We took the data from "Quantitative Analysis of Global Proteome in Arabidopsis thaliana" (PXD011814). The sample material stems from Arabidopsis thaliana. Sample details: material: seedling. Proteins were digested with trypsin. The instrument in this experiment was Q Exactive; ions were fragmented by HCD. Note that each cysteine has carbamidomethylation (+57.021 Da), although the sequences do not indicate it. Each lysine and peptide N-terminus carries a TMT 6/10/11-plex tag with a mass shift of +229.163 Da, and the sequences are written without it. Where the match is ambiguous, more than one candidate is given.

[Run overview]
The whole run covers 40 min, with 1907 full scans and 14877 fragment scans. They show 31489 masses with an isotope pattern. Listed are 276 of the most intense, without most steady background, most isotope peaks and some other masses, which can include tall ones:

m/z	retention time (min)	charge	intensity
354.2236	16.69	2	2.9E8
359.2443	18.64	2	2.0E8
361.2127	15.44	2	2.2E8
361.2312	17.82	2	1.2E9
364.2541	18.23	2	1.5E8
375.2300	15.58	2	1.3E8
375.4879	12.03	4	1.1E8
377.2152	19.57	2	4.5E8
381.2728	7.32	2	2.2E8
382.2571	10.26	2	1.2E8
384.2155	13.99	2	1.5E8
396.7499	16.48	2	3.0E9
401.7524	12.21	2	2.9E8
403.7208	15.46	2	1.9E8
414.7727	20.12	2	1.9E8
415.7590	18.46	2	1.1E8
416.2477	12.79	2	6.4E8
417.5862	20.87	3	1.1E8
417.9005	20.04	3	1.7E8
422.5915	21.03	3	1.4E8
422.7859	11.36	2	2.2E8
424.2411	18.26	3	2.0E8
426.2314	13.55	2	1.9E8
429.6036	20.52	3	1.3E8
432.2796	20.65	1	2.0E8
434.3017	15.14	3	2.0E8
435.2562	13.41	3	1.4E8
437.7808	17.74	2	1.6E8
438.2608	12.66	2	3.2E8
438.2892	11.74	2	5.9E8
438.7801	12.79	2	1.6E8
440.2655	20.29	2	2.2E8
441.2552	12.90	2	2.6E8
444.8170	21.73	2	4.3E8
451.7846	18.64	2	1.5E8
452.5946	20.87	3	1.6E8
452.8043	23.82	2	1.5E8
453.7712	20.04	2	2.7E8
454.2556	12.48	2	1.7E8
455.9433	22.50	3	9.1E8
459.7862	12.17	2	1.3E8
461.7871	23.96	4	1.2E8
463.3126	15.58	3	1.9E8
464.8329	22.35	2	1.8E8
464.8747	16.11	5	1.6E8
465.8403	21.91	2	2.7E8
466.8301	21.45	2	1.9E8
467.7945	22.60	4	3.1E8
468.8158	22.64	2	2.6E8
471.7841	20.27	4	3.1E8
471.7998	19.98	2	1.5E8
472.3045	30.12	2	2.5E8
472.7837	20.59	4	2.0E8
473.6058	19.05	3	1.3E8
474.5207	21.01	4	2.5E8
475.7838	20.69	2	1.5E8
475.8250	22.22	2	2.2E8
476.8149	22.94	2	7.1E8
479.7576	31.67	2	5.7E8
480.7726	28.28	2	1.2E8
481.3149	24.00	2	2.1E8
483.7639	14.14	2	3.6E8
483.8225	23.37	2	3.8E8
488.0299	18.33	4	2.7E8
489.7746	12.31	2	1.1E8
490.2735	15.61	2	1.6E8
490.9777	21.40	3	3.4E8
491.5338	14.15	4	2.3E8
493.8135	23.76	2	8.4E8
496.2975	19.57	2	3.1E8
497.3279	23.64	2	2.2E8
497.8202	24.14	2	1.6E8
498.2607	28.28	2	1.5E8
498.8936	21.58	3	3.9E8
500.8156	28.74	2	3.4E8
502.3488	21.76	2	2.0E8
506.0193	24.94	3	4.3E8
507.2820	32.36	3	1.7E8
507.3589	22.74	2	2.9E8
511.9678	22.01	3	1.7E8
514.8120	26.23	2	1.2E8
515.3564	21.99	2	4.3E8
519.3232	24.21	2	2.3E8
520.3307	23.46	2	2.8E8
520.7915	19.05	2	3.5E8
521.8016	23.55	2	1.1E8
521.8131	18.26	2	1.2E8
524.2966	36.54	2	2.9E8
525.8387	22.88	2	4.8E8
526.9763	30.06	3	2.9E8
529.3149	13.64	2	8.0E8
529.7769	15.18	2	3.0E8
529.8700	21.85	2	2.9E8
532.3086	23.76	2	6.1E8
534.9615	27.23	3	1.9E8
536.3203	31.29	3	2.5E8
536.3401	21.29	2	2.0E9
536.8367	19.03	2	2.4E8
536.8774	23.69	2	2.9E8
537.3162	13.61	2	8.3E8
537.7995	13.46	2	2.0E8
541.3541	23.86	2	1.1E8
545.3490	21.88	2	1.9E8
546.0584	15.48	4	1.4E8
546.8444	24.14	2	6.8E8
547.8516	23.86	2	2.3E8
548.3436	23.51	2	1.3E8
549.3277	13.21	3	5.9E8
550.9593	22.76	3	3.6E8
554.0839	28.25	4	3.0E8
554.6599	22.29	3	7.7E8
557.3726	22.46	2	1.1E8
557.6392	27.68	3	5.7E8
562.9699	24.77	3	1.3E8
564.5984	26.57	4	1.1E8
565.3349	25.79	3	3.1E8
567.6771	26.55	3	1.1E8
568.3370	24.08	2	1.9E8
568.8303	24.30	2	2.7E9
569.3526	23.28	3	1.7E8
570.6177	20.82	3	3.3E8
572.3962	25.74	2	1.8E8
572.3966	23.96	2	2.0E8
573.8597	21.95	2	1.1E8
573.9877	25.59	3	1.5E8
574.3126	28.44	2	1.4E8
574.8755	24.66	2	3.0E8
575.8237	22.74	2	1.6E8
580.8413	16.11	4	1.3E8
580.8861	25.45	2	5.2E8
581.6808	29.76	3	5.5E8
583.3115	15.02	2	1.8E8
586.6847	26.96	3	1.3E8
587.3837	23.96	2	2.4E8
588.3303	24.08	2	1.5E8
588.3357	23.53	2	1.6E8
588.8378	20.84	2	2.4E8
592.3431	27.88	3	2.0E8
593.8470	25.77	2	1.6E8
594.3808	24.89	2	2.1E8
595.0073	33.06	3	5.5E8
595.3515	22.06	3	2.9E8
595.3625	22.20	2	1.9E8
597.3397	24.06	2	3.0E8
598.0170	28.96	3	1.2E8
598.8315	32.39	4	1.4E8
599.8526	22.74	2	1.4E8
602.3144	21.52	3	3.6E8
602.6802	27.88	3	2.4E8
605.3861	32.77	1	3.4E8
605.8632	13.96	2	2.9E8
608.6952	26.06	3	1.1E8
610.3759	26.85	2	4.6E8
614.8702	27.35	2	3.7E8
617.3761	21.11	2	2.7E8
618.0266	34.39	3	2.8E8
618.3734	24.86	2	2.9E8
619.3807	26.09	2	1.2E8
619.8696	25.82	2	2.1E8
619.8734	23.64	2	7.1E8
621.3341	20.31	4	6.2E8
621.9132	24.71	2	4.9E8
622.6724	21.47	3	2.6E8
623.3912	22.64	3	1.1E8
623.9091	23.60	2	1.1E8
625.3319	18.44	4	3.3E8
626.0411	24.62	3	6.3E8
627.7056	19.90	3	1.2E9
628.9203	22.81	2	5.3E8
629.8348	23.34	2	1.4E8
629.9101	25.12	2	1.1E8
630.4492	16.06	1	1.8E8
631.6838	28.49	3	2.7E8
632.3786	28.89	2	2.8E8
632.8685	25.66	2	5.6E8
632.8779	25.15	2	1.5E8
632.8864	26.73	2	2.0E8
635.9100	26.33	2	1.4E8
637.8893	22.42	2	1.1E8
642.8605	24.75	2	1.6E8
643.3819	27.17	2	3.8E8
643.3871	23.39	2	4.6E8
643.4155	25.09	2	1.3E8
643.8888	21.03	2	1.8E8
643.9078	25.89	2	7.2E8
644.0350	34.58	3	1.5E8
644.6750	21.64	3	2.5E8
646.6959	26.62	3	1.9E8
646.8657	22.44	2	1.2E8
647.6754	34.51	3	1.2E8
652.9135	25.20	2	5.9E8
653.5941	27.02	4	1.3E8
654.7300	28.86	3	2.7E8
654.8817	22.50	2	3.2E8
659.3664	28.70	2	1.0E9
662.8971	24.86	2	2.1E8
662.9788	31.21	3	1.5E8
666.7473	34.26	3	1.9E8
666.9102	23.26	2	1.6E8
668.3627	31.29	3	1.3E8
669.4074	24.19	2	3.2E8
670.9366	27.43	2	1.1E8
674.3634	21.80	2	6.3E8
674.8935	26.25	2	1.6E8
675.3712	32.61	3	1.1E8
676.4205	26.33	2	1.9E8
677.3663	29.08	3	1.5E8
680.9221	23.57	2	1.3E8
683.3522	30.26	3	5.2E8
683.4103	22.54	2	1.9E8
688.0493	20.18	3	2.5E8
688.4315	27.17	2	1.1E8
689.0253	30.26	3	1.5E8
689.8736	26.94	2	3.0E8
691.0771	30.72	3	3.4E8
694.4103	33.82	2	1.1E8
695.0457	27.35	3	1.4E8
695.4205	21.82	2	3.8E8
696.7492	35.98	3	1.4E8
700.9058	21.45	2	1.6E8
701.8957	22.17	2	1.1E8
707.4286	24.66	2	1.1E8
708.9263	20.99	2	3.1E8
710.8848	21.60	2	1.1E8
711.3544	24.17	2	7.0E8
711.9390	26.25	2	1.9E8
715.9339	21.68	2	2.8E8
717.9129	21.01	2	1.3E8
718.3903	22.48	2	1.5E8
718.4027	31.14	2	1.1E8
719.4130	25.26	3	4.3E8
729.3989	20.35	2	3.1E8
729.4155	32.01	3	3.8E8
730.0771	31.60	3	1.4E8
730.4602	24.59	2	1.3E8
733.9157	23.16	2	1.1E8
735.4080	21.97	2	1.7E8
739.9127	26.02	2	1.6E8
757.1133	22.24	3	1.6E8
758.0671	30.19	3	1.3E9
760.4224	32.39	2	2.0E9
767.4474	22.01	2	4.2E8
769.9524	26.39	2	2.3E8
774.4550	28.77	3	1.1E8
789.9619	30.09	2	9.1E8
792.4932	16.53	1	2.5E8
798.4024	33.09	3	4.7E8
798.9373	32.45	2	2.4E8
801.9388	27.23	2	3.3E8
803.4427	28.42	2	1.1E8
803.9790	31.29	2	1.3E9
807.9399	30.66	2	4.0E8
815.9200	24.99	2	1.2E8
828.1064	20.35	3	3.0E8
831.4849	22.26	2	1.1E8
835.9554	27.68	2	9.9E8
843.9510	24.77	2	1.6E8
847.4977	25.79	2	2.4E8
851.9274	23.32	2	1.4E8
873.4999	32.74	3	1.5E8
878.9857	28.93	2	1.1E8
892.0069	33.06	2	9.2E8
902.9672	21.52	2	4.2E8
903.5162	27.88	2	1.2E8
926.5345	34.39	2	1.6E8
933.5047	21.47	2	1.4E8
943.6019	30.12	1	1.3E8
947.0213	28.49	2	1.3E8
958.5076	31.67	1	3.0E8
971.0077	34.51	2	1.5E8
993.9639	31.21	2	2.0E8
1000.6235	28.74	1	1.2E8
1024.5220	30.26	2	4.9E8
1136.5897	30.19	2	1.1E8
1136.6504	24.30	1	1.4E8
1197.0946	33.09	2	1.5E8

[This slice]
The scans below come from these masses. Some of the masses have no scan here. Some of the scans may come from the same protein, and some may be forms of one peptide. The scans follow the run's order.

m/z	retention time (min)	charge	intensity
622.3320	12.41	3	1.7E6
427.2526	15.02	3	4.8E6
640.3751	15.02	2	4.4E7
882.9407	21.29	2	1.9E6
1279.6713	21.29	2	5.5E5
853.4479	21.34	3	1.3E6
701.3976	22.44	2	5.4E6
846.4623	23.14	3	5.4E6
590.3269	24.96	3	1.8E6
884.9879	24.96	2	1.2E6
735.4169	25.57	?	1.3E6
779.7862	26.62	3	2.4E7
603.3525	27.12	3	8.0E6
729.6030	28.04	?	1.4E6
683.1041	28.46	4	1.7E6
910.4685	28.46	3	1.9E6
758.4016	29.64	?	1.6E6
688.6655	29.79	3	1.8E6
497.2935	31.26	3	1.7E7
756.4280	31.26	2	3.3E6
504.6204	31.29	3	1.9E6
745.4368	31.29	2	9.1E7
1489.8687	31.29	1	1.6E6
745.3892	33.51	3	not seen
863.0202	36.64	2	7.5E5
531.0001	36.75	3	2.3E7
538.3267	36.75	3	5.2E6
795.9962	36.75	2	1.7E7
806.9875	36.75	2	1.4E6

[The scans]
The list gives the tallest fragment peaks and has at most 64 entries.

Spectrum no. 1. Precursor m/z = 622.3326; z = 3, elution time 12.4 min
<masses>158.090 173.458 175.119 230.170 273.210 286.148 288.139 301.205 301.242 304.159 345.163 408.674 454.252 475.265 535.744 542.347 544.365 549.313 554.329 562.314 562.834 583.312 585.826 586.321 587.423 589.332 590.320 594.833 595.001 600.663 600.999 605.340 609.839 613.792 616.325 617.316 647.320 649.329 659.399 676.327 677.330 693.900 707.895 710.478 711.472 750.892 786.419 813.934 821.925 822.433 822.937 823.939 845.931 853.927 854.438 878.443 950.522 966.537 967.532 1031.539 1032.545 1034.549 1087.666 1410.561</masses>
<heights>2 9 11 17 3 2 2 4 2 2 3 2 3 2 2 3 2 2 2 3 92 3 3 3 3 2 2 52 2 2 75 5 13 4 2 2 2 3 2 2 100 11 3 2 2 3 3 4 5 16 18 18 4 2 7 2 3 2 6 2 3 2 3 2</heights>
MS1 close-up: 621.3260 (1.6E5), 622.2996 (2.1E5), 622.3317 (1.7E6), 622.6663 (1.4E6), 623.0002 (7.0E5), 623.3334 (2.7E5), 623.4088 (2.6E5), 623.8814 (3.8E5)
Likeliest peptide: ASSSDPSKPVM[+15.9949]ER
Probability correct: 99%
From: Uncharacterized protein (AXX17_At1g62740, A0A178WF68)
Peak annotations:
* 677.330 = b5
* 562.834 = y8-CH4SO 2+
* 600.999 = parent-CH4SO 3+
* 594.833 = y8 2+
* 230.170 = cleaved tag
* 609.839 = b8 2+
* 175.119 = y1
* 301.205 = b1
* 845.931 = b12 2+
* 707.895 = b10 2+
* 273.210 = a1
* 542.347 = int(PSK)
* 562.314 = b4
* 585.826 = y8-H2O 2+
* 586.321 = y8-NH3 2+
* 647.320 = y5
* 286.148 = y2-H2O
* 616.325 = parent-H2O 3+
* 304.159 = y2
* 475.265 = b3
* 158.090 = y1-NH3

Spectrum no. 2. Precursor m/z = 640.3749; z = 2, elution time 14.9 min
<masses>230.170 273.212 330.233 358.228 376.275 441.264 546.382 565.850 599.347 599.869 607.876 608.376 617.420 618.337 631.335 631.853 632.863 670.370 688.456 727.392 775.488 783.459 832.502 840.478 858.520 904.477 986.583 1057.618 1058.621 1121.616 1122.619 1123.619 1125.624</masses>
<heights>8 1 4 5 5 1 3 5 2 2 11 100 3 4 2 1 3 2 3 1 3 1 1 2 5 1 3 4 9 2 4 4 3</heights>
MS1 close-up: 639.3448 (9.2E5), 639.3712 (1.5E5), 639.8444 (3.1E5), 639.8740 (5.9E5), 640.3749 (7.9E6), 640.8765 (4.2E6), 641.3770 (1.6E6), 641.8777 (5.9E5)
Likeliest peptide: QM[+15.9949]SAAGIK
Probability correct: 90%
From: 5-methyltetrahydropteroyltriglutamate--homocysteine methyltransferase 2 (MS2, Q9SRV5)
Peak annotations:
* 608.376 = parent-CH4SO 2+
* 230.170 = cleaved tag
* 858.520 = y7-CH4SO
* 376.275 = y1
* 358.228 = b1
* 330.233 = a1
* 546.382 = y3
* 775.488 = y6
* 688.456 = y5
* 617.420 = y4
* 840.478 = b7-CH4SO
* 670.370 = b5-CH4SO
* 727.392 = b6-CH4SO
* 441.264 = b2-CH4SO
* 904.477 = b7

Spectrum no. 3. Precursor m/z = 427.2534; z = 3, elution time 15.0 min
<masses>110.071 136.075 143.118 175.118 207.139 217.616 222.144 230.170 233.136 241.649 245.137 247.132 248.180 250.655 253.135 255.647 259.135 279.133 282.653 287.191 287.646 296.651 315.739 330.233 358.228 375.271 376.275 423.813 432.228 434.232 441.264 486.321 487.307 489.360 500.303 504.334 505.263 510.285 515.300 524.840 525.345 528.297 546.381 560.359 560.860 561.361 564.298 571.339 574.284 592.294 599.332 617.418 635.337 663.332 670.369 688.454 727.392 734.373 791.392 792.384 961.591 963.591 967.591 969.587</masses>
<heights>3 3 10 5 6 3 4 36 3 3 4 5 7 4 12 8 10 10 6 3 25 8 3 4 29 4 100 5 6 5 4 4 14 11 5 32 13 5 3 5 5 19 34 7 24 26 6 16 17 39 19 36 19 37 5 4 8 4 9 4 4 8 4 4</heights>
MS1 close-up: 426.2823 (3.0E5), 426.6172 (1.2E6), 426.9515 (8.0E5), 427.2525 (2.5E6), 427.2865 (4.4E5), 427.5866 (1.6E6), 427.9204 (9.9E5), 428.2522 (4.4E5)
The same neutral mass as scan 2, in a different charge state and at about the same time. Recurring here: scan 2's b1, y1, y3, y4 and y5.
Likeliest peptide: QM[+15.9949]SAAGIK
Probability correct: 99%
From: 5-methyltetrahydropteroyltriglutamate--homocysteine methyltransferase 2 (MS2, Q9SRV5)
Peak annotations:
* 376.275 = y1
* 592.294 = b3
* 663.332 = b4
* 230.170 = cleaved tag
* 617.418 = y4
* 546.381 = y3
* 358.228 = b1
* 599.332 = b4-CH4SO
* 528.297 = b3-CH4SO
* 635.337 = a4
* 574.284 = b3-H2O
* 505.263 = b2
* 489.360 = y2
* 791.392 = b6
* 727.392 = b6-CH4SO
* 564.298 = a3
* 670.369 = b5-CH4SO
* 734.373 = b5
* 330.233 = a1
* 441.264 = b2-CH4SO
* 688.454 = y5

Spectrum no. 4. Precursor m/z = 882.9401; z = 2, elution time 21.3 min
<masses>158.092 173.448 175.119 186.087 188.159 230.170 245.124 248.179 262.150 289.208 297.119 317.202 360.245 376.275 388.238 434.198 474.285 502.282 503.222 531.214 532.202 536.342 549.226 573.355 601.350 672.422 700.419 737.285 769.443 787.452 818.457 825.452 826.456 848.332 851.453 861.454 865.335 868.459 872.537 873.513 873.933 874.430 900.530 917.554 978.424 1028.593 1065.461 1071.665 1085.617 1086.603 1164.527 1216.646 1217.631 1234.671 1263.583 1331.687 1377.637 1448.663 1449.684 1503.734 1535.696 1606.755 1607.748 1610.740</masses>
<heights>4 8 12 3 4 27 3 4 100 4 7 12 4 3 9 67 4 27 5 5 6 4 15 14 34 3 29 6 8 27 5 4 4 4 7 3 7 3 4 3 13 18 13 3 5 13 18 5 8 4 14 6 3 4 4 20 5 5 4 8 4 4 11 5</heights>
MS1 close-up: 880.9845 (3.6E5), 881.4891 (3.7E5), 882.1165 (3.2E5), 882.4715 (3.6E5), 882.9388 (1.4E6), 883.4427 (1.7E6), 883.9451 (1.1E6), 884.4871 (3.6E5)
Likeliest peptide: SANVVSIQGMN[+0.9840]GDSR
Probability correct: 99%
From: Protein TOPLESS (TPL, Q94AI7)
Peak annotations:
* 262.150 = y2
* 434.198 = y4
* 601.350 = b4
* 700.419 = b5
* 230.170 = cleaved tag
* 502.282 = b3
* 787.452 = b6
* 1331.687 = b11
* 874.430 = parent-NH3 2+
* 1065.461 = y10
* 549.226 = y5
* 573.355 = a4
* 1164.527 = y11
* 1028.593 = b8
* 873.933 = parent-H2O 2+
* 900.530 = b7
* 317.202 = b1
* 175.119 = y1
* 388.238 = b2
* 769.443 = b6-H2O
* 1085.617 = b9
* 1503.734 = b13
* 865.335 = y8
* 737.285 = y7
* 532.202 = y5-NH3
* 1216.646 = b10
* 1377.637 = y13
* 978.424 = y9
* 1448.663 = y14
* 531.214 = y5-H2O
* 872.537 = a7
* 158.092 = y1-NH3
* 360.245 = a2
* 474.285 = a3
* 1263.583 = y12
* 289.208 = a1
* 245.124 = y2-NH3
* 186.087 = int(AN)
* 672.422 = a5

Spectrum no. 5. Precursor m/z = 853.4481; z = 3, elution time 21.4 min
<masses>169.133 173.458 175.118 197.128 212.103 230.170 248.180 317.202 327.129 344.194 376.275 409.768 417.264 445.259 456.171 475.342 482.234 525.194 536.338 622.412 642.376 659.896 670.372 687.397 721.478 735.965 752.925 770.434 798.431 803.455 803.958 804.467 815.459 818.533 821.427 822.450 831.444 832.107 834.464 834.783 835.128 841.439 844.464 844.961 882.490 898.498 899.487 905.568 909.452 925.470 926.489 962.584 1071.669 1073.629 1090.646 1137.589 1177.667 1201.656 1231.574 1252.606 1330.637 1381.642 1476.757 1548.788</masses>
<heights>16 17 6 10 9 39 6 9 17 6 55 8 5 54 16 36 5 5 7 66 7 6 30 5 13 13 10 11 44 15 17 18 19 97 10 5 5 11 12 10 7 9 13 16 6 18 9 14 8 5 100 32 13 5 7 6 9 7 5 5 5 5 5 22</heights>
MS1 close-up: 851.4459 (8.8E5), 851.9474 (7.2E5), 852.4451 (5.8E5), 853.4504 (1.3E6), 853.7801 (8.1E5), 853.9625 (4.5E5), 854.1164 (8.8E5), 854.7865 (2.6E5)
Likeliest peptide: SQPQQQPNDESQGSPVFVK
Probability correct: 99%
From: T3F20.1 protein (T3F20.1, Q9LPI3)
Peak annotations:
* 926.489 = b6
* 818.533 = y5
* 622.412 = y3
* 376.275 = y1
* 445.259 = b2
* 798.431 = b5
* 230.170 = cleaved tag
* 475.342 = y2
* 962.584 = y7
* 670.372 = b4
* 898.498 = a6
* 327.129 = int(PND)
* 456.171 = int(PNDE)
* 169.133 = int(PV-CO)
* 905.568 = y6
* 721.478 = y4
* 770.434 = a5
* 197.128 = int(PV)
* 1177.667 = y9
* 212.103 = int(PN)
* 317.202 = b1
* 409.768 = y5 2+
* 909.452 = b6-NH3
* 1090.646 = y8
* 642.376 = a4
* 1137.589 = b8
* 344.194 = int(PVF)
* 1252.606 = b9
* 482.234 = int(QPQQ)
* 1381.642 = b10
* 417.264 = a2
* 1073.629 = y8-NH3

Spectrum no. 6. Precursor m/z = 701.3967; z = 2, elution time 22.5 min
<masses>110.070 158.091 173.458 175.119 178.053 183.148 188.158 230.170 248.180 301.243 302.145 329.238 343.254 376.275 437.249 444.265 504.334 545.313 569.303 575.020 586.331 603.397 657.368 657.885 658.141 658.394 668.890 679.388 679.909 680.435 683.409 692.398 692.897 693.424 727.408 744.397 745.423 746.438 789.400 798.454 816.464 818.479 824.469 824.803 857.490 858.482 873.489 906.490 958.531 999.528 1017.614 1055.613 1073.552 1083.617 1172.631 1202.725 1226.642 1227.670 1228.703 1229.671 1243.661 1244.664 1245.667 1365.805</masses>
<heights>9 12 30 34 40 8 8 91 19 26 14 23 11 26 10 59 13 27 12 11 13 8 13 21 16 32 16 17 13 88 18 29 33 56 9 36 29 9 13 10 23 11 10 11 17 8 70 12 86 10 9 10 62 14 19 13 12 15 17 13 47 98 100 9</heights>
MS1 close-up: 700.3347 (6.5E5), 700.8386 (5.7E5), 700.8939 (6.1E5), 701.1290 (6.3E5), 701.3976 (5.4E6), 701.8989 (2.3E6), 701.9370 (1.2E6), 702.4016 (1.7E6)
Likeliest peptide: DAIQSLEQIR
Probability correct: 30%
From: hypothetical protein (AT9943_LOCUS2814, A0A7G2DY82), if the peptide is right
Peak annotations:
* 230.170 = cleaved tag
* 873.489 = y7
* 744.397 = b5
* 175.119 = y1
* 692.897 = parent-NH3 2+
* 658.394 = y5
* 692.398 = parent-H2O 2+
* 745.423 = y6
* 545.313 = y4
* 857.490 = b6
* 1227.670 = b9
* 657.368 = b4
* 158.091 = y1-NH3
* 437.249 = y7 2+
* 727.408 = y6-H2O

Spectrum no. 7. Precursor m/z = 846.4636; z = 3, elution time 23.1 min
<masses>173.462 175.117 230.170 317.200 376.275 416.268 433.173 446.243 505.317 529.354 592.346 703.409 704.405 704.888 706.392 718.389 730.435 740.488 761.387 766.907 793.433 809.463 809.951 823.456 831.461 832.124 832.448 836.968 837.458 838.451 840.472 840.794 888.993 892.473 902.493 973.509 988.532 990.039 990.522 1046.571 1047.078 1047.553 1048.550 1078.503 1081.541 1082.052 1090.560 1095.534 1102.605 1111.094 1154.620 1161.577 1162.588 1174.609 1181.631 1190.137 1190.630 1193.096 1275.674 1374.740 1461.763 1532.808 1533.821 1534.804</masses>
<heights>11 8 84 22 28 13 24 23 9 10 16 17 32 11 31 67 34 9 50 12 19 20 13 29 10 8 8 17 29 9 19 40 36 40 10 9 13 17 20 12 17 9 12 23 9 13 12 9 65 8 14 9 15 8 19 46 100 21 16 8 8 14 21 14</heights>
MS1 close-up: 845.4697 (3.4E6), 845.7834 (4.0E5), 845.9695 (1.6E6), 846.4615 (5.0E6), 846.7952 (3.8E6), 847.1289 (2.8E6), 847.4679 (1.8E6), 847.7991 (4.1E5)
Likeliest peptide: SEISDSTEKPIWNSEK
Probability correct: 99%
From: Phosphatidylserine decarboxylase proenzyme 2 (PSD2, A0A7G2F3P2)
Peak annotations:
* 230.170 = cleaved tag
* 718.389 = b9 2+
* 1102.605 = y7
* 761.387 = b5
* 840.794 = parent-NH3 3+
* 892.473 = y5
* 888.993 = y11 2+
* 730.435 = y8 2+
* 706.392 = y4
* 823.456 = b11 2+
* 376.275 = y1
* 1078.503 = b8
* 446.243 = b2
* 317.200 = b1
* 1533.821 = b10 isotope
* 840.472 = parent-H2O 3+
* 990.039 = y13 2+
* 836.968 = y10-NH3 2+
* 1047.078 = y14 2+ isotope
* 592.346 = y3
* 1532.808 = b10
* 1082.052 = b15 2+ isotope
* 988.532 = y6-NH3
* 766.907 = b10 2+
* 1046.571 = y14 2+
* 973.509 = b13 2+
* 505.317 = y2
* 1081.541 = b15 2+
* 1111.094 = y15 2+

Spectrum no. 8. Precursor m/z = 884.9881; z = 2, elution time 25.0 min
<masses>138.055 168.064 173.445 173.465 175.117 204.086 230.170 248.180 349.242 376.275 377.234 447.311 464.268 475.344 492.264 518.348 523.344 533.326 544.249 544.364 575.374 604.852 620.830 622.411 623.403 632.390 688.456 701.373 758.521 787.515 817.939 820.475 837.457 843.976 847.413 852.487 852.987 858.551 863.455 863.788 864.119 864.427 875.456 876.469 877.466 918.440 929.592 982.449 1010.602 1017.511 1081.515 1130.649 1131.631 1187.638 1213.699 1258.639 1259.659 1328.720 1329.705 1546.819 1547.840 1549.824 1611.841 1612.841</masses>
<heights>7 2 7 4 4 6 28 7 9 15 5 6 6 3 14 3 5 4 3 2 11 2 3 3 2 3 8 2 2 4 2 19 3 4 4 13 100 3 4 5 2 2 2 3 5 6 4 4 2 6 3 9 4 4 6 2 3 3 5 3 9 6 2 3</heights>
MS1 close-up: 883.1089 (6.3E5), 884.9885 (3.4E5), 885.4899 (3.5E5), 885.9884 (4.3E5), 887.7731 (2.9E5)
Likeliest peptide: FDM[+15.9949]GGSAAVLGAAK
Probability correct: 99%
From: Leucine aminopeptidase 1 (LAP1, P30184) (or a close relative)
Peak annotations:
* 852.987 = parent-CH4SO 2+
* 230.170 = cleaved tag
* 376.275 = y1
* 492.264 = b2
* 575.374 = y4
* 349.242 = a1
* 688.456 = y5
* 447.311 = y2
* 464.268 = a2
* 1017.511 = b9-CH4SO
* 1213.699 = y12-CH4SO
* 377.234 = b1
* 847.413 = b7-CH4SO
* 929.592 = y8
* 982.449 = b8
* 787.515 = y6
* 876.469 = parent-NH3 2+
* 518.348 = y3
* 1081.515 = b9
* 858.551 = y7

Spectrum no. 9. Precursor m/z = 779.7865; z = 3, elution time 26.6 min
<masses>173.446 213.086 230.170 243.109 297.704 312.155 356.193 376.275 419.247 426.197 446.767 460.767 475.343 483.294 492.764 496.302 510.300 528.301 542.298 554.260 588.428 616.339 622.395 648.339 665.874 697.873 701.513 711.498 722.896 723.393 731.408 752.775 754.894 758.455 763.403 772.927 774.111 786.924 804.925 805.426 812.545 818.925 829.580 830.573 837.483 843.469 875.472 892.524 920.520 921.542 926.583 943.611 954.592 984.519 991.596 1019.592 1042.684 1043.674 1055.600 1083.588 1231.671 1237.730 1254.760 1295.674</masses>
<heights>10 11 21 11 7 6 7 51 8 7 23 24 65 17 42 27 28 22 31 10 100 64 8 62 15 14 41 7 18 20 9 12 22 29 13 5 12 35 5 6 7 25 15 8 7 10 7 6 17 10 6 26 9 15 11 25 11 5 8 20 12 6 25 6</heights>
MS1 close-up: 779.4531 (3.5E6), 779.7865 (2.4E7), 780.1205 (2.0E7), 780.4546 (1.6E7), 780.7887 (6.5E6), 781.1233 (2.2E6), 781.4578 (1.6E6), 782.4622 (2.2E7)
Likeliest peptide: unidentified

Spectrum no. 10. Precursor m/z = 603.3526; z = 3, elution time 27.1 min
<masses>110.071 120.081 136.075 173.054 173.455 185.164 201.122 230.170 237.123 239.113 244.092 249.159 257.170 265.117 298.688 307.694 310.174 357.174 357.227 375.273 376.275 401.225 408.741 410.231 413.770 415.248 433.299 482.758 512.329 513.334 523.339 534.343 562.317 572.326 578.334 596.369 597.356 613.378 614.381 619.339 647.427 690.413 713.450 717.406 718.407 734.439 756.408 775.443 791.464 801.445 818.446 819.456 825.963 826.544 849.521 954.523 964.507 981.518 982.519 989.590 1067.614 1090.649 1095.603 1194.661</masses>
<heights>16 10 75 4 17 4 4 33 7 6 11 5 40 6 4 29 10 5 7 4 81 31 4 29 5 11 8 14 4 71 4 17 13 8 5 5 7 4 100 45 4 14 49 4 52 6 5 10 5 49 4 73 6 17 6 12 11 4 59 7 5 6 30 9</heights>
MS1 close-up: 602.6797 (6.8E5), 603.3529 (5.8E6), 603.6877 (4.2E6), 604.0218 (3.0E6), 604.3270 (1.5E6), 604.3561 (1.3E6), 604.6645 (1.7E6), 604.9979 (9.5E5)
Likeliest peptide: GQFGVTYLVTHK
Probability correct: 99%
From: Calcium-dependent protein kinase 3 (CPK3, Q42479)
Peak annotations:
* 614.381 = y3
* 376.275 = y1
* 136.075 = imm. Y
* 819.456 = b6
* 513.334 = y2
* 982.519 = b7
* 718.407 = b5
* 713.450 = y4
* 801.445 = b6-H2O
* 619.339 = b4
* 257.170 = y2 2+
* 230.170 = cleaved tag
* 1095.603 = b8
* 307.694 = y3 2+
* 110.071 = imm. H
* 690.413 = a5
* 562.317 = b3
* 954.523 = a7
* 415.248 = b2
* 964.507 = b7-H2O
* 120.081 = imm. F
* 1194.661 = b9
* 597.356 = parent-H2O 3+
* 357.227 = y4 2+
* 237.123 = int(TY-CO)
* 989.590 = y6
* 1090.649 = y7
* 265.117 = int(TY)
* 239.113 = int(TH)
* 1067.614 = a8
* 791.464 = a6
* 413.770 = y5 2+
* 596.369 = y3-H2O
* 298.688 = y3-H2O 2+
* 201.122 = int(VT)

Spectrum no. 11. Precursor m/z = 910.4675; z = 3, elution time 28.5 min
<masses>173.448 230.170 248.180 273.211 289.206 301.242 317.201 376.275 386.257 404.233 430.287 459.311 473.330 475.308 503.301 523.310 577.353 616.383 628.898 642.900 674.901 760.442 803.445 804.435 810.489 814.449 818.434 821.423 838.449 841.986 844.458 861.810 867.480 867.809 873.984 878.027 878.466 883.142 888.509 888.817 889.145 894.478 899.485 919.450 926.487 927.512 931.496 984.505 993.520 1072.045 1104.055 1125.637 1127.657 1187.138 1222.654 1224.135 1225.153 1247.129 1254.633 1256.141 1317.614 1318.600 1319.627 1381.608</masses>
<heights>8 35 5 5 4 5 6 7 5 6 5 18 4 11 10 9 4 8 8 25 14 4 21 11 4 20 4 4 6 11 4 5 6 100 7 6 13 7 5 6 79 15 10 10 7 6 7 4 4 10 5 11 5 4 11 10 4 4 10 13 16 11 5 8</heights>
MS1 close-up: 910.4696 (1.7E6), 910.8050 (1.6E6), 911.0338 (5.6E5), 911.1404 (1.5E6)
Likeliest peptide: SSVLM[+15.9949]DIKPWDDETDM[+15.9949]K
Probability correct: 99%
From: Elongation factor 1-delta 2 (At2g18110, Q9SI20)
Peak annotations:
* 230.170 = cleaved tag
* 814.449 = b6-CH4SO
* 459.311 = y2-CH4SO
* 1317.614 = y9-CH4SO
* 894.478 = y11-CH4SO 2+
* 674.901 = b8 2+
* 878.466 = b6
* 475.308 = a3
* 503.301 = b3
* 919.450 = y6-CH4SO
* 523.310 = y2
* 1381.608 = y9
* 616.383 = b4
* 873.984 = b11 2+
* 926.487 = y11 2+
* 376.275 = y1
* 931.496 = b12 2+
* 317.201 = b1
* 404.233 = b2
* 1104.055 = b15 2+
* 289.206 = a1

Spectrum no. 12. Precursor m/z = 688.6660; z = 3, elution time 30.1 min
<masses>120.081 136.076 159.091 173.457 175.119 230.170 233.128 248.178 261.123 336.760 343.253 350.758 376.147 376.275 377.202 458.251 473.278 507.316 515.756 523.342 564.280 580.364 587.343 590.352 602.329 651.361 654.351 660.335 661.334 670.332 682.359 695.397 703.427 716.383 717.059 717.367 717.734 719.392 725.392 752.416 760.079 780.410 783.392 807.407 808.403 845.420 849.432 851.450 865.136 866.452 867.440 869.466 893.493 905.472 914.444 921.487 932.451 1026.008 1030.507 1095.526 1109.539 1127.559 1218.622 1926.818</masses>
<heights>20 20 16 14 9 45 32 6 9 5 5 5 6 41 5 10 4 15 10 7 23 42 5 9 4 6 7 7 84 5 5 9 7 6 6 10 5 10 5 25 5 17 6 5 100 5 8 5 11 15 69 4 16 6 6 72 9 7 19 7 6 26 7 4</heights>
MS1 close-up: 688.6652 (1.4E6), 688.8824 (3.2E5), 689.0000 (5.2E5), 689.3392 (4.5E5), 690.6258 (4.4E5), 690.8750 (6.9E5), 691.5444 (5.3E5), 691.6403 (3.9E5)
Likeliest peptide: M[+15.9949]PLEESYWEM[+15.9949]MK
Probability correct: 90%
From: Leucine aminopeptidase 1 (LAP1, P30184)
Peak annotations:
* 230.170 = cleaved tag
* 376.275 = y1
* 136.076 = imm. Y
* 159.091 = imm. W
* 507.316 = y2
* 719.392 = y4-CH4SO
* 590.352 = y3-CH4SO
* 932.451 = b6
* 654.351 = y3
* 523.342 = b3-CH4SO
* 1095.526 = b7
* 783.392 = y4
* 716.383 = b4
* 905.472 = y5-CH4SO
* 914.444 = b6-H2O
* 377.202 = b1
* 587.343 = b3
* 845.420 = b5

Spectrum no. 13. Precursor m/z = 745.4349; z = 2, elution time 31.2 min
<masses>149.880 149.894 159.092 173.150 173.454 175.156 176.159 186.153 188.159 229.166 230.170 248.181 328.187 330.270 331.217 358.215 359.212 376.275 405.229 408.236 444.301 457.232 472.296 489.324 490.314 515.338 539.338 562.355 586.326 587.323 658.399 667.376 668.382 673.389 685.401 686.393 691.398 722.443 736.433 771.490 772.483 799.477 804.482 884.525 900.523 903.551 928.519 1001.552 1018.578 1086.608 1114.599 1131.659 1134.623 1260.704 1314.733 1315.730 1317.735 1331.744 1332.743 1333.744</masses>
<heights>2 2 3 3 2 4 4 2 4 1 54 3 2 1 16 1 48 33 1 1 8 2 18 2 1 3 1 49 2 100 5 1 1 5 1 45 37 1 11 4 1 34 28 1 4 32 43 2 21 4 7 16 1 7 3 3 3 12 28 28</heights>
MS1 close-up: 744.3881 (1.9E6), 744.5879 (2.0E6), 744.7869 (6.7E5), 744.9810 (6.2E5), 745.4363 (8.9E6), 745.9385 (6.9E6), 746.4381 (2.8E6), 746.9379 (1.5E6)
Likeliest peptide: EIDVIEWK
Probability correct: 99%
From: Leucine aminopeptidase 1 (LAP1, P30184)
Peak annotations:
* 587.323 = b3
* 230.170 = cleaved tag
* 562.355 = y2
* 359.212 = b1
* 686.393 = b4
* 928.519 = b6
* 691.398 = y3
* 799.477 = b5
* 376.275 = y1
* 903.551 = y5
* 804.482 = y4
* 1018.578 = y6
* 472.296 = b2
* 1131.659 = y7
* 331.217 = a1
* 736.433 = parent-H2O 2+
* 444.301 = a2
* 1114.599 = b7
* 658.399 = a4
* 673.389 = y3-H2O
* 900.523 = a6
* 1086.608 = a7
* 159.092 = imm. W
* 328.187 = int(IDV)
* 457.232 = int(DVIE)
* 1001.552 = y6-NH3
* 668.382 = b4-H2O

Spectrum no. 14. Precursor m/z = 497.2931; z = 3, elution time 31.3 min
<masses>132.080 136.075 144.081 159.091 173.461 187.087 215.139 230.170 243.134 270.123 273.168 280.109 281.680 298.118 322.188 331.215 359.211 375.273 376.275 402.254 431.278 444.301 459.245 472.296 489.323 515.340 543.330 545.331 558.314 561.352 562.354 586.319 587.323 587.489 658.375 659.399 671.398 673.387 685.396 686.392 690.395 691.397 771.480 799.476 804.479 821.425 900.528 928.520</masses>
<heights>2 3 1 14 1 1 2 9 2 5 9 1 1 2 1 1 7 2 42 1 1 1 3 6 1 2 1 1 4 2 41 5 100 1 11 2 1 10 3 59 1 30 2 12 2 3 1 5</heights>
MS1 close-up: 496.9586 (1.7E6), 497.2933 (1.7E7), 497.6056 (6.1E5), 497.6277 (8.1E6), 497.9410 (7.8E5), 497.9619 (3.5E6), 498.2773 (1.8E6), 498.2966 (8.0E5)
The same neutral mass as scan 13, in a different charge state and at about the same time. Shared peaks include scan 13's b3, b4, b5, b6, y1, y2, y3 and y4.
Likeliest peptide: EIDVIEWK
Probability correct: 99%
From: Leucine aminopeptidase 1 (LAP1, P30184)
Peak annotations:
* 587.323 = b3
* 686.392 = b4
* 376.275 = y1
* 562.354 = y2
* 691.397 = y3
* 159.091 = imm. W
* 799.476 = b5
* 673.387 = y3-H2O
* 230.170 = cleaved tag
* 273.168 = y2-NH3 2+
* 359.211 = b1
* 472.296 = b2
* 928.520 = b6
* 771.480 = a5
* 804.479 = y4
* 215.139 = int(IE-CO)
* 243.134 = int(IE)
* 444.301 = a2
* 331.215 = a1
* 900.528 = a6
* 545.331 = y2-NH3
* 281.680 = y2 2+

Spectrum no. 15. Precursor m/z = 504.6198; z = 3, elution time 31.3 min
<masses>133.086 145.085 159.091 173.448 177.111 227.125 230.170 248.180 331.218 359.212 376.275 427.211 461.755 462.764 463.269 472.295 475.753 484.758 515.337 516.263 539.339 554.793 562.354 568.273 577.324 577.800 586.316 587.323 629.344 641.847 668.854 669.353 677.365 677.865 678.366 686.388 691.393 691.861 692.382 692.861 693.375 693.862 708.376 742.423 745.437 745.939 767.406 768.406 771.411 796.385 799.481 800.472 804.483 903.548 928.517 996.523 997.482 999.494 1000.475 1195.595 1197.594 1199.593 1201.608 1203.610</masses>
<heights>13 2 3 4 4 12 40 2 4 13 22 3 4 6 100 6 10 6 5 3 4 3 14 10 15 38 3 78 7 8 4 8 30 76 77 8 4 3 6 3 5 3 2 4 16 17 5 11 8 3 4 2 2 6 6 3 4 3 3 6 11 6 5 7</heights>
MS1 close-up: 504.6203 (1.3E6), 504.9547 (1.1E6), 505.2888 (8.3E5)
Relative to scan 14, the neutral mass is about 21.98 Da heavier. The peaks in common include scan 14's b1, b2, b3, b4, b5, y1 and y2.
Likeliest peptide: EIDVIEWK with a sodium ion in place of a proton (+21.982 Da) (unlocalised)
Probability correct: 90%
From: Leucine aminopeptidase 1 (LAP1, P30184)
Peak annotations:
* 463.269 = y5 2+
* 587.323 = b3
* 230.170 = cleaved tag
* 376.275 = y1
* 577.324 = y7 2+
* 562.354 = y2
* 359.212 = b1
* 686.388 = b4
* 472.295 = b2
* 331.218 = a1
* 799.481 = b5
* 159.091 = imm. W

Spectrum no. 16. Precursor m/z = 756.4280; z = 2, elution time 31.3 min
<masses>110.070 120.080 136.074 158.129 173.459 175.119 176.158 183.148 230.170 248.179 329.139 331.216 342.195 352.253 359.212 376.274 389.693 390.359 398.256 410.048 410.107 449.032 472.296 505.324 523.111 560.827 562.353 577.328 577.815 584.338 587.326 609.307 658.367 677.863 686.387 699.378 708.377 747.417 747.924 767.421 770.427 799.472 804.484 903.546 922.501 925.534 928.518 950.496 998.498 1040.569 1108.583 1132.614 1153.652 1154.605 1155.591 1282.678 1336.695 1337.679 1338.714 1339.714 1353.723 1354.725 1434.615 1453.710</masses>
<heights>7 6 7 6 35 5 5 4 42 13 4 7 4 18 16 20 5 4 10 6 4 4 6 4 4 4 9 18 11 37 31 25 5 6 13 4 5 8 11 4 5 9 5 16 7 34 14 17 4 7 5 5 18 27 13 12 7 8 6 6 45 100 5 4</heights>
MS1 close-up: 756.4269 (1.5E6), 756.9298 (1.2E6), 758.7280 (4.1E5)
Same neutral mass as scan 15, at another charge and at about the same time. A modification may sit on another residue here, which would move the fragments between the two sites. Recurring here: that scan's b1, b2, y1, y2 and y7 2+.
Likeliest peptide: EIDVIEWK + a sodium ion in place of a proton (+21.982 Da) (site open)
Probability correct: 90%
From: Leucine aminopeptidase 1 (LAP1, P30184)
Peak annotations:
* 230.170 = cleaved tag
* 609.307 = b3
* 376.274 = y1
* 1153.652 = y7
* 577.328 = y7 2+
* 950.496 = b6
* 359.212 = b1
* 903.546 = y5
* 747.924 = parent-NH3 2+
* 562.353 = y2
* 747.417 = parent-H2O 2+
* 331.216 = a1
* 1040.569 = y6
* 922.501 = a6
* 472.296 = b2
* 804.484 = y4
* 708.377 = b4

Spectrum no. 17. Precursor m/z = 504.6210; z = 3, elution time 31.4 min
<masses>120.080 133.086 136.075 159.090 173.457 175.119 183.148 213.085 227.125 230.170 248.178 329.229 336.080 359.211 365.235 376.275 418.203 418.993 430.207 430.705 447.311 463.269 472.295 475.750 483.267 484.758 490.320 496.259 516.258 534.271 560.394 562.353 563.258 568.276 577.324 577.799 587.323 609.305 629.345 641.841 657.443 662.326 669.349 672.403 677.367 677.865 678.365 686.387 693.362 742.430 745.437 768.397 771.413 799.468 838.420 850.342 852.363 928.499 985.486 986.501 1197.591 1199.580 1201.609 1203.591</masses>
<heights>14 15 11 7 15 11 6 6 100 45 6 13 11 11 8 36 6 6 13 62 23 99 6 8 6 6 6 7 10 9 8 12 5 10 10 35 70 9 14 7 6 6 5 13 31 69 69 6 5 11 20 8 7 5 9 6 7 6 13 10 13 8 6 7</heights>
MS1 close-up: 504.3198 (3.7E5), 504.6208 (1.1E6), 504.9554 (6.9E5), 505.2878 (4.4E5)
Same neutral mass as scan 16, at another charge and at about the same time. A modification may sit on another residue here, which would move the fragments between the two sites. The peaks in common include that scan's b1, b2, y1, y2 and y7 2+.
Likeliest peptide: EIDVIEWK, carrying a sodium ion in place of a proton (+21.982 Da) at an undetermined site
Probability correct: 90%
From: Leucine aminopeptidase 1 (LAP1, P30184)
Peak annotations:
* 463.269 = y5 2+
* 587.323 = b3
* 230.170 = cleaved tag
* 376.275 = y1
* 562.353 = y2
* 359.211 = b1
* 577.324 = y7 2+
* 159.090 = imm. W
* 472.295 = b2
* 686.387 = b4
* 799.468 = b5

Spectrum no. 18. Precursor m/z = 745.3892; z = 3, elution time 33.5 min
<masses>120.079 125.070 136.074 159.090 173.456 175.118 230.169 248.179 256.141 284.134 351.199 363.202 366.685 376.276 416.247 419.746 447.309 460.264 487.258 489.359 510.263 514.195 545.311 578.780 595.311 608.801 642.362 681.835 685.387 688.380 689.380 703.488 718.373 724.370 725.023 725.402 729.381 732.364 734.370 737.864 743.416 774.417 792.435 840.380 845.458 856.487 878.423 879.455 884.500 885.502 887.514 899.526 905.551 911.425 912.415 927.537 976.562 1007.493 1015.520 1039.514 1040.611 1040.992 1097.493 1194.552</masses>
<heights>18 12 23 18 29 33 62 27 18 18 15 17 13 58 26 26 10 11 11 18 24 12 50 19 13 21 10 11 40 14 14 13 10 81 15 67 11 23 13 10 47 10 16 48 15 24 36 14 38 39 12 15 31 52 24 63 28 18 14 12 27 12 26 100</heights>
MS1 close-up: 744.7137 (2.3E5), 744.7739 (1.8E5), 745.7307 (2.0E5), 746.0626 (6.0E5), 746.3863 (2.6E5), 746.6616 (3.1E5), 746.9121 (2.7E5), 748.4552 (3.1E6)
Likeliest peptide: SIDPTLALPWAGSADTYAR
Probability correct: 99%
From: Tetratricopeptide repeat protein SKI3 (SKI3, F4I3Z5)
Peak annotations:
* 1194.552 = y11
* 725.402 = b5-H2O
* 927.537 = b7
* 230.169 = cleaved tag
* 911.425 = y9
* 545.311 = b3
* 840.380 = y8
* 743.416 = b5
* 175.118 = y1
* 1040.611 = b8
* 1097.493 = y10
* 510.263 = y4
* 856.487 = b6
* 136.074 = imm. Y
* 159.090 = imm. W
* 737.864 = y14-NH3 2+
* 642.362 = b4

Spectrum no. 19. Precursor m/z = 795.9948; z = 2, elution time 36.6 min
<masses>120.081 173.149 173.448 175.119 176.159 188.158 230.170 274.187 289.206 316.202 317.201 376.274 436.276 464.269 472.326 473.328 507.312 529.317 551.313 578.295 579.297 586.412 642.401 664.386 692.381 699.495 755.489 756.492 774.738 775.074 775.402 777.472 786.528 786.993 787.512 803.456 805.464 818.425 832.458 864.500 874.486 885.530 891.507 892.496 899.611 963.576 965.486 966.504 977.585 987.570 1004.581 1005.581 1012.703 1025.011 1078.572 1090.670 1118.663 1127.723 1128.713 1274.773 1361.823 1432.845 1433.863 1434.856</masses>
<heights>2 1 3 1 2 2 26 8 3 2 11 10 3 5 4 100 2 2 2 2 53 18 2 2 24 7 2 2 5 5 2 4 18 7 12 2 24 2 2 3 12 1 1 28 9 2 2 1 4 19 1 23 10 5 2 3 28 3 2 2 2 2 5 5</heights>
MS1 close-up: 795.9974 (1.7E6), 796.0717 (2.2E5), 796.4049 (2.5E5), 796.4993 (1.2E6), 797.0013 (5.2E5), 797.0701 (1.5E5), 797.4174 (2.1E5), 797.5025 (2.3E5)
Likeliest peptide: SFDLLSLLPK
Probability correct: 99%
From: 5-methyltetrahydropteroyltriglutamate--homocysteine methyltransferase 2 (MS2, Q9SRV5)
Peak annotations:
* 473.328 = y2
* 579.297 = b3
* 1118.663 = b8
* 892.496 = b6
* 230.170 = cleaved tag
* 692.381 = b4
* 805.464 = b5
* 1005.581 = b7
* 987.570 = b7-H2O
* 786.528 = y5
* 586.412 = y3
* 874.486 = b6-H2O
* 317.201 = b1
* 1012.703 = y7
* 376.274 = y1
* 899.611 = y6
* 699.495 = y4
* 786.993 = parent-H2O 2+
* 464.269 = b2
* 977.585 = a7
* 777.472 = a5
* 1090.670 = a8
* 1127.723 = y8
* 436.276 = a2
* 864.500 = a6
* 289.206 = a1
* 664.386 = a4
* 120.081 = imm. F

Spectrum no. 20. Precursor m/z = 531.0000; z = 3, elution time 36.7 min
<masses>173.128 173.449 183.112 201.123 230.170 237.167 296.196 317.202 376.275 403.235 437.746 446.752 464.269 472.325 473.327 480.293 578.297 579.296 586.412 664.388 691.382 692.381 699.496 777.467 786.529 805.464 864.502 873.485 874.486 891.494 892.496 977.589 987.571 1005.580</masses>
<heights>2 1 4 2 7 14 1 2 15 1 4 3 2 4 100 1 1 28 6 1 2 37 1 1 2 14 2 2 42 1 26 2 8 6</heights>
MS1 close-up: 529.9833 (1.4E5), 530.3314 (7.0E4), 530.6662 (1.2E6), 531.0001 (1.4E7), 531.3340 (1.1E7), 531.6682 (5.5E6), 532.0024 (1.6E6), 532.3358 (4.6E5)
The same neutral mass as scan 19, in a different charge state and at about the same time. Shared peaks include scan 19's b5, b6, b7, y1, y2, y3, y4 and y5.
Likeliest peptide: SFDLLSLLPK
Probability correct: 99%
From: 5-methyltetrahydropteroyltriglutamate--homocysteine methyltransferase 2 (MS2, Q9SRV5)
Peak annotations:
* 473.327 = y2
* 874.486 = b6-H2O
* 692.381 = b4
* 579.296 = b3
* 892.496 = b6
* 376.275 = y1
* 237.167 = y2 2+
* 805.464 = b5
* 987.571 = b7-H2O
* 230.170 = cleaved tag
* 586.412 = y3
* 1005.580 = b7
* 183.112 = int(LS-H2O)
* 786.529 = y5
* 201.123 = int(LS)
* 864.502 = a6
* 977.589 = a7
* 464.269 = b2
* 173.128 = int(LS-CO)
* 317.202 = b1
* 777.467 = a5
* 664.388 = a4
* 699.496 = y4

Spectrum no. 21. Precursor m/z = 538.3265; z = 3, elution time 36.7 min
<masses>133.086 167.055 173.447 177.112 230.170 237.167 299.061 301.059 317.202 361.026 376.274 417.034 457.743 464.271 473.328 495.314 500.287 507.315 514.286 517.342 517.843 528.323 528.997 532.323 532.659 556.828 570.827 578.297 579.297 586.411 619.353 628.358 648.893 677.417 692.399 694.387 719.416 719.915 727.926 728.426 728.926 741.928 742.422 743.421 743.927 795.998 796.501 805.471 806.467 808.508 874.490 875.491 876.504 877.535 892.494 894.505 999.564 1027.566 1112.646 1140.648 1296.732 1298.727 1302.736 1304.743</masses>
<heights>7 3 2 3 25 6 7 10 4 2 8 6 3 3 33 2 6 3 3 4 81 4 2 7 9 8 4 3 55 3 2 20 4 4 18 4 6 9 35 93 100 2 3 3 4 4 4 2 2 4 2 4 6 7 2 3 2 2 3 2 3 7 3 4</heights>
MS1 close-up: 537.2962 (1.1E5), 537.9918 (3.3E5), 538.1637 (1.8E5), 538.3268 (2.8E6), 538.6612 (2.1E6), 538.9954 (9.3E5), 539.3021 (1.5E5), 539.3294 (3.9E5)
Likeliest peptide: no reliable match

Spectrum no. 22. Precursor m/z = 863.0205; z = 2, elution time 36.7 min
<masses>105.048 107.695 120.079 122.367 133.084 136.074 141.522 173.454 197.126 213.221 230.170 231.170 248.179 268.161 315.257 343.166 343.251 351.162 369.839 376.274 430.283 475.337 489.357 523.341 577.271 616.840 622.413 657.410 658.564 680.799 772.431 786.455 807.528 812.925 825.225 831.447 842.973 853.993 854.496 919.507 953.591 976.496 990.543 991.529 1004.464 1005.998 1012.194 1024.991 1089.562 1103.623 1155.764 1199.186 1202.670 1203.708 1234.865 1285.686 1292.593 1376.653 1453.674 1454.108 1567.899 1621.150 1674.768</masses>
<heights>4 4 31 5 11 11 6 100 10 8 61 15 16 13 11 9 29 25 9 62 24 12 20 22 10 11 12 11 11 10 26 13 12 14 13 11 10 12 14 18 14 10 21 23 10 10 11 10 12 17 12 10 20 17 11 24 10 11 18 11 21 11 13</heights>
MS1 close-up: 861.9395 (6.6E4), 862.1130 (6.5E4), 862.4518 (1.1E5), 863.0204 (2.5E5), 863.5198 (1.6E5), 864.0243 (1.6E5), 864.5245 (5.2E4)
Likeliest peptide: LSLNDFALVFK
Probability correct: 99%
From: Pentatricopeptide repeat-containing protein At1g74850, chloroplastic (PTAC2, Q9S7Q2)
Peak annotations:
* 376.274 = y1
* 230.170 = cleaved tag
* 120.079 = imm. F
* 343.251 = b1
* 772.431 = b5
* 430.283 = b2
* 523.341 = y2
* 990.543 = b7
* 1202.670 = b9
* 919.507 = b6
* 1103.623 = b8
* 953.591 = y6
* 854.496 = parent-NH3 2+
* 622.413 = y3
* 315.257 = a1
* 657.410 = b4

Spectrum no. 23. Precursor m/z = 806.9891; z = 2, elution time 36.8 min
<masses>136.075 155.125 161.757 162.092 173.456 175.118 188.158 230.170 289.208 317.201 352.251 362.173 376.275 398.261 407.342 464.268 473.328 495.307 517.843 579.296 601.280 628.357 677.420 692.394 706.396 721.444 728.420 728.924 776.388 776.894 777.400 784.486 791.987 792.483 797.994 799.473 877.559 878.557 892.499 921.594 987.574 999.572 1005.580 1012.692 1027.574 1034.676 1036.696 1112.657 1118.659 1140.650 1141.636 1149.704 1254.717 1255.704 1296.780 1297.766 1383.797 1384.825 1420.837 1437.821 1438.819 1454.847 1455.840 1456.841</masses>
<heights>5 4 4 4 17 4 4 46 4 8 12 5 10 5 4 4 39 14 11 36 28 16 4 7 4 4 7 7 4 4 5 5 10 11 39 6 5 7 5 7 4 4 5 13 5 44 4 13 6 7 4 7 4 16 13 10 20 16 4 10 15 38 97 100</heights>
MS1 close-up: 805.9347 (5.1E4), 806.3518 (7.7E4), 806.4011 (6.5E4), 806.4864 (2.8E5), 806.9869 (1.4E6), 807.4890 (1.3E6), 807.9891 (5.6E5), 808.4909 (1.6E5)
Likeliest peptide: unknown

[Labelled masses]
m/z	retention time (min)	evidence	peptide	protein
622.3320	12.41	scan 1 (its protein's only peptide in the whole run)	ASSSDPSKPVM[+15.9949]ER	Uncharacterized protein (A0A178WF68) (rests on one peptide)
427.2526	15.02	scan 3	QM[+15.9949]SAAGIK	MS2
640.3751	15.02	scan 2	QM[+15.9949]SAAGIK	MS2
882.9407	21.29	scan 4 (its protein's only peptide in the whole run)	SANVVSIQGMN[+0.9840]GDSR	TPL (rests on one peptide)
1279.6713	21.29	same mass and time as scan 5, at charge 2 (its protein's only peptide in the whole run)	SQPQQQPNDESQGSPVFVK	T3F20.1 (rests on one peptide)
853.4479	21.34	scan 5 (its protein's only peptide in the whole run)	SQPQQQPNDESQGSPVFVK	T3F20.1 (rests on one peptide)
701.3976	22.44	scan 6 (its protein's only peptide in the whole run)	DAIQSLEQIR (only a guess)	hypothetical protein (A0A7G2DY82), if the peptide is right (rests on one peptide)
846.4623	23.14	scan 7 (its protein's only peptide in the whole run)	SEISDSTEKPIWNSEK	PSD2 (rests on one peptide)
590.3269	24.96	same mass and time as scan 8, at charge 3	FDM[+15.9949]GGSAAVLGAAK	LAP1 (or a close relative)
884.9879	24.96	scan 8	FDM[+15.9949]GGSAAVLGAAK	LAP1 (or a close relative)
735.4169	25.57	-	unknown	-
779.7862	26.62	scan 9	unknown	-
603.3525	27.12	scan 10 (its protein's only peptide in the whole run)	GQFGVTYLVTHK	CPK3 (rests on one peptide)
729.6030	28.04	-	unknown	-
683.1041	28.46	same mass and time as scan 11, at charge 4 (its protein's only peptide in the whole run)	SSVLM[+15.9949]DIKPWDDETDM[+15.9949]K	At2g18110 (rests on one peptide)
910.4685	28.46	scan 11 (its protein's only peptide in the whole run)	SSVLM[+15.9949]DIKPWDDETDM[+15.9949]K	At2g18110 (rests on one peptide)
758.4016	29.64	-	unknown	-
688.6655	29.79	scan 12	M[+15.9949]PLEESYWEM[+15.9949]MK	LAP1
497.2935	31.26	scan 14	EIDVIEWK	LAP1
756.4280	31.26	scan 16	EIDVIEWK + a sodium ion in place of a proton (+21.982 Da) (site open)	LAP1
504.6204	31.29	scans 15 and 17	EIDVIEWK with a sodium ion in place of a proton (+21.982 Da) (unlocalised)	LAP1
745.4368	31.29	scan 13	EIDVIEWK	LAP1
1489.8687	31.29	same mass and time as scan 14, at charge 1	EIDVIEWK	LAP1
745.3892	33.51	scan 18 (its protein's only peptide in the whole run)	SIDPTLALPWAGSADTYAR	SKI3 (rests on one peptide)
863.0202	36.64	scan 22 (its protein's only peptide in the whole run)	LSLNDFALVFK	PTAC2 (rests on one peptide)
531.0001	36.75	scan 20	SFDLLSLLPK	MS2
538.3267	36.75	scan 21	unknown	-
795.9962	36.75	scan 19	SFDLLSLLPK	MS2
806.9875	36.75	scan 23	unknown	-

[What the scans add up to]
- Scans 2, 3, 19 and 20: 2 peptides of 5-methyltetrahydropteroyltriglutamate--homocysteine methyltransferase 2 (MS2, Q9SRV5). These scans cover residues 48-55 and 174-183 of its 765 residues.
- Scans 8, 12, 13, 14, 15, 16 and 17: 3 peptides of Leucine aminopeptidase 1 (LAP1, P30184). These scans cover residues 24-31, 312-325 and 441-452 of its 520 residues. 1 of the peptides could also come from a close relative.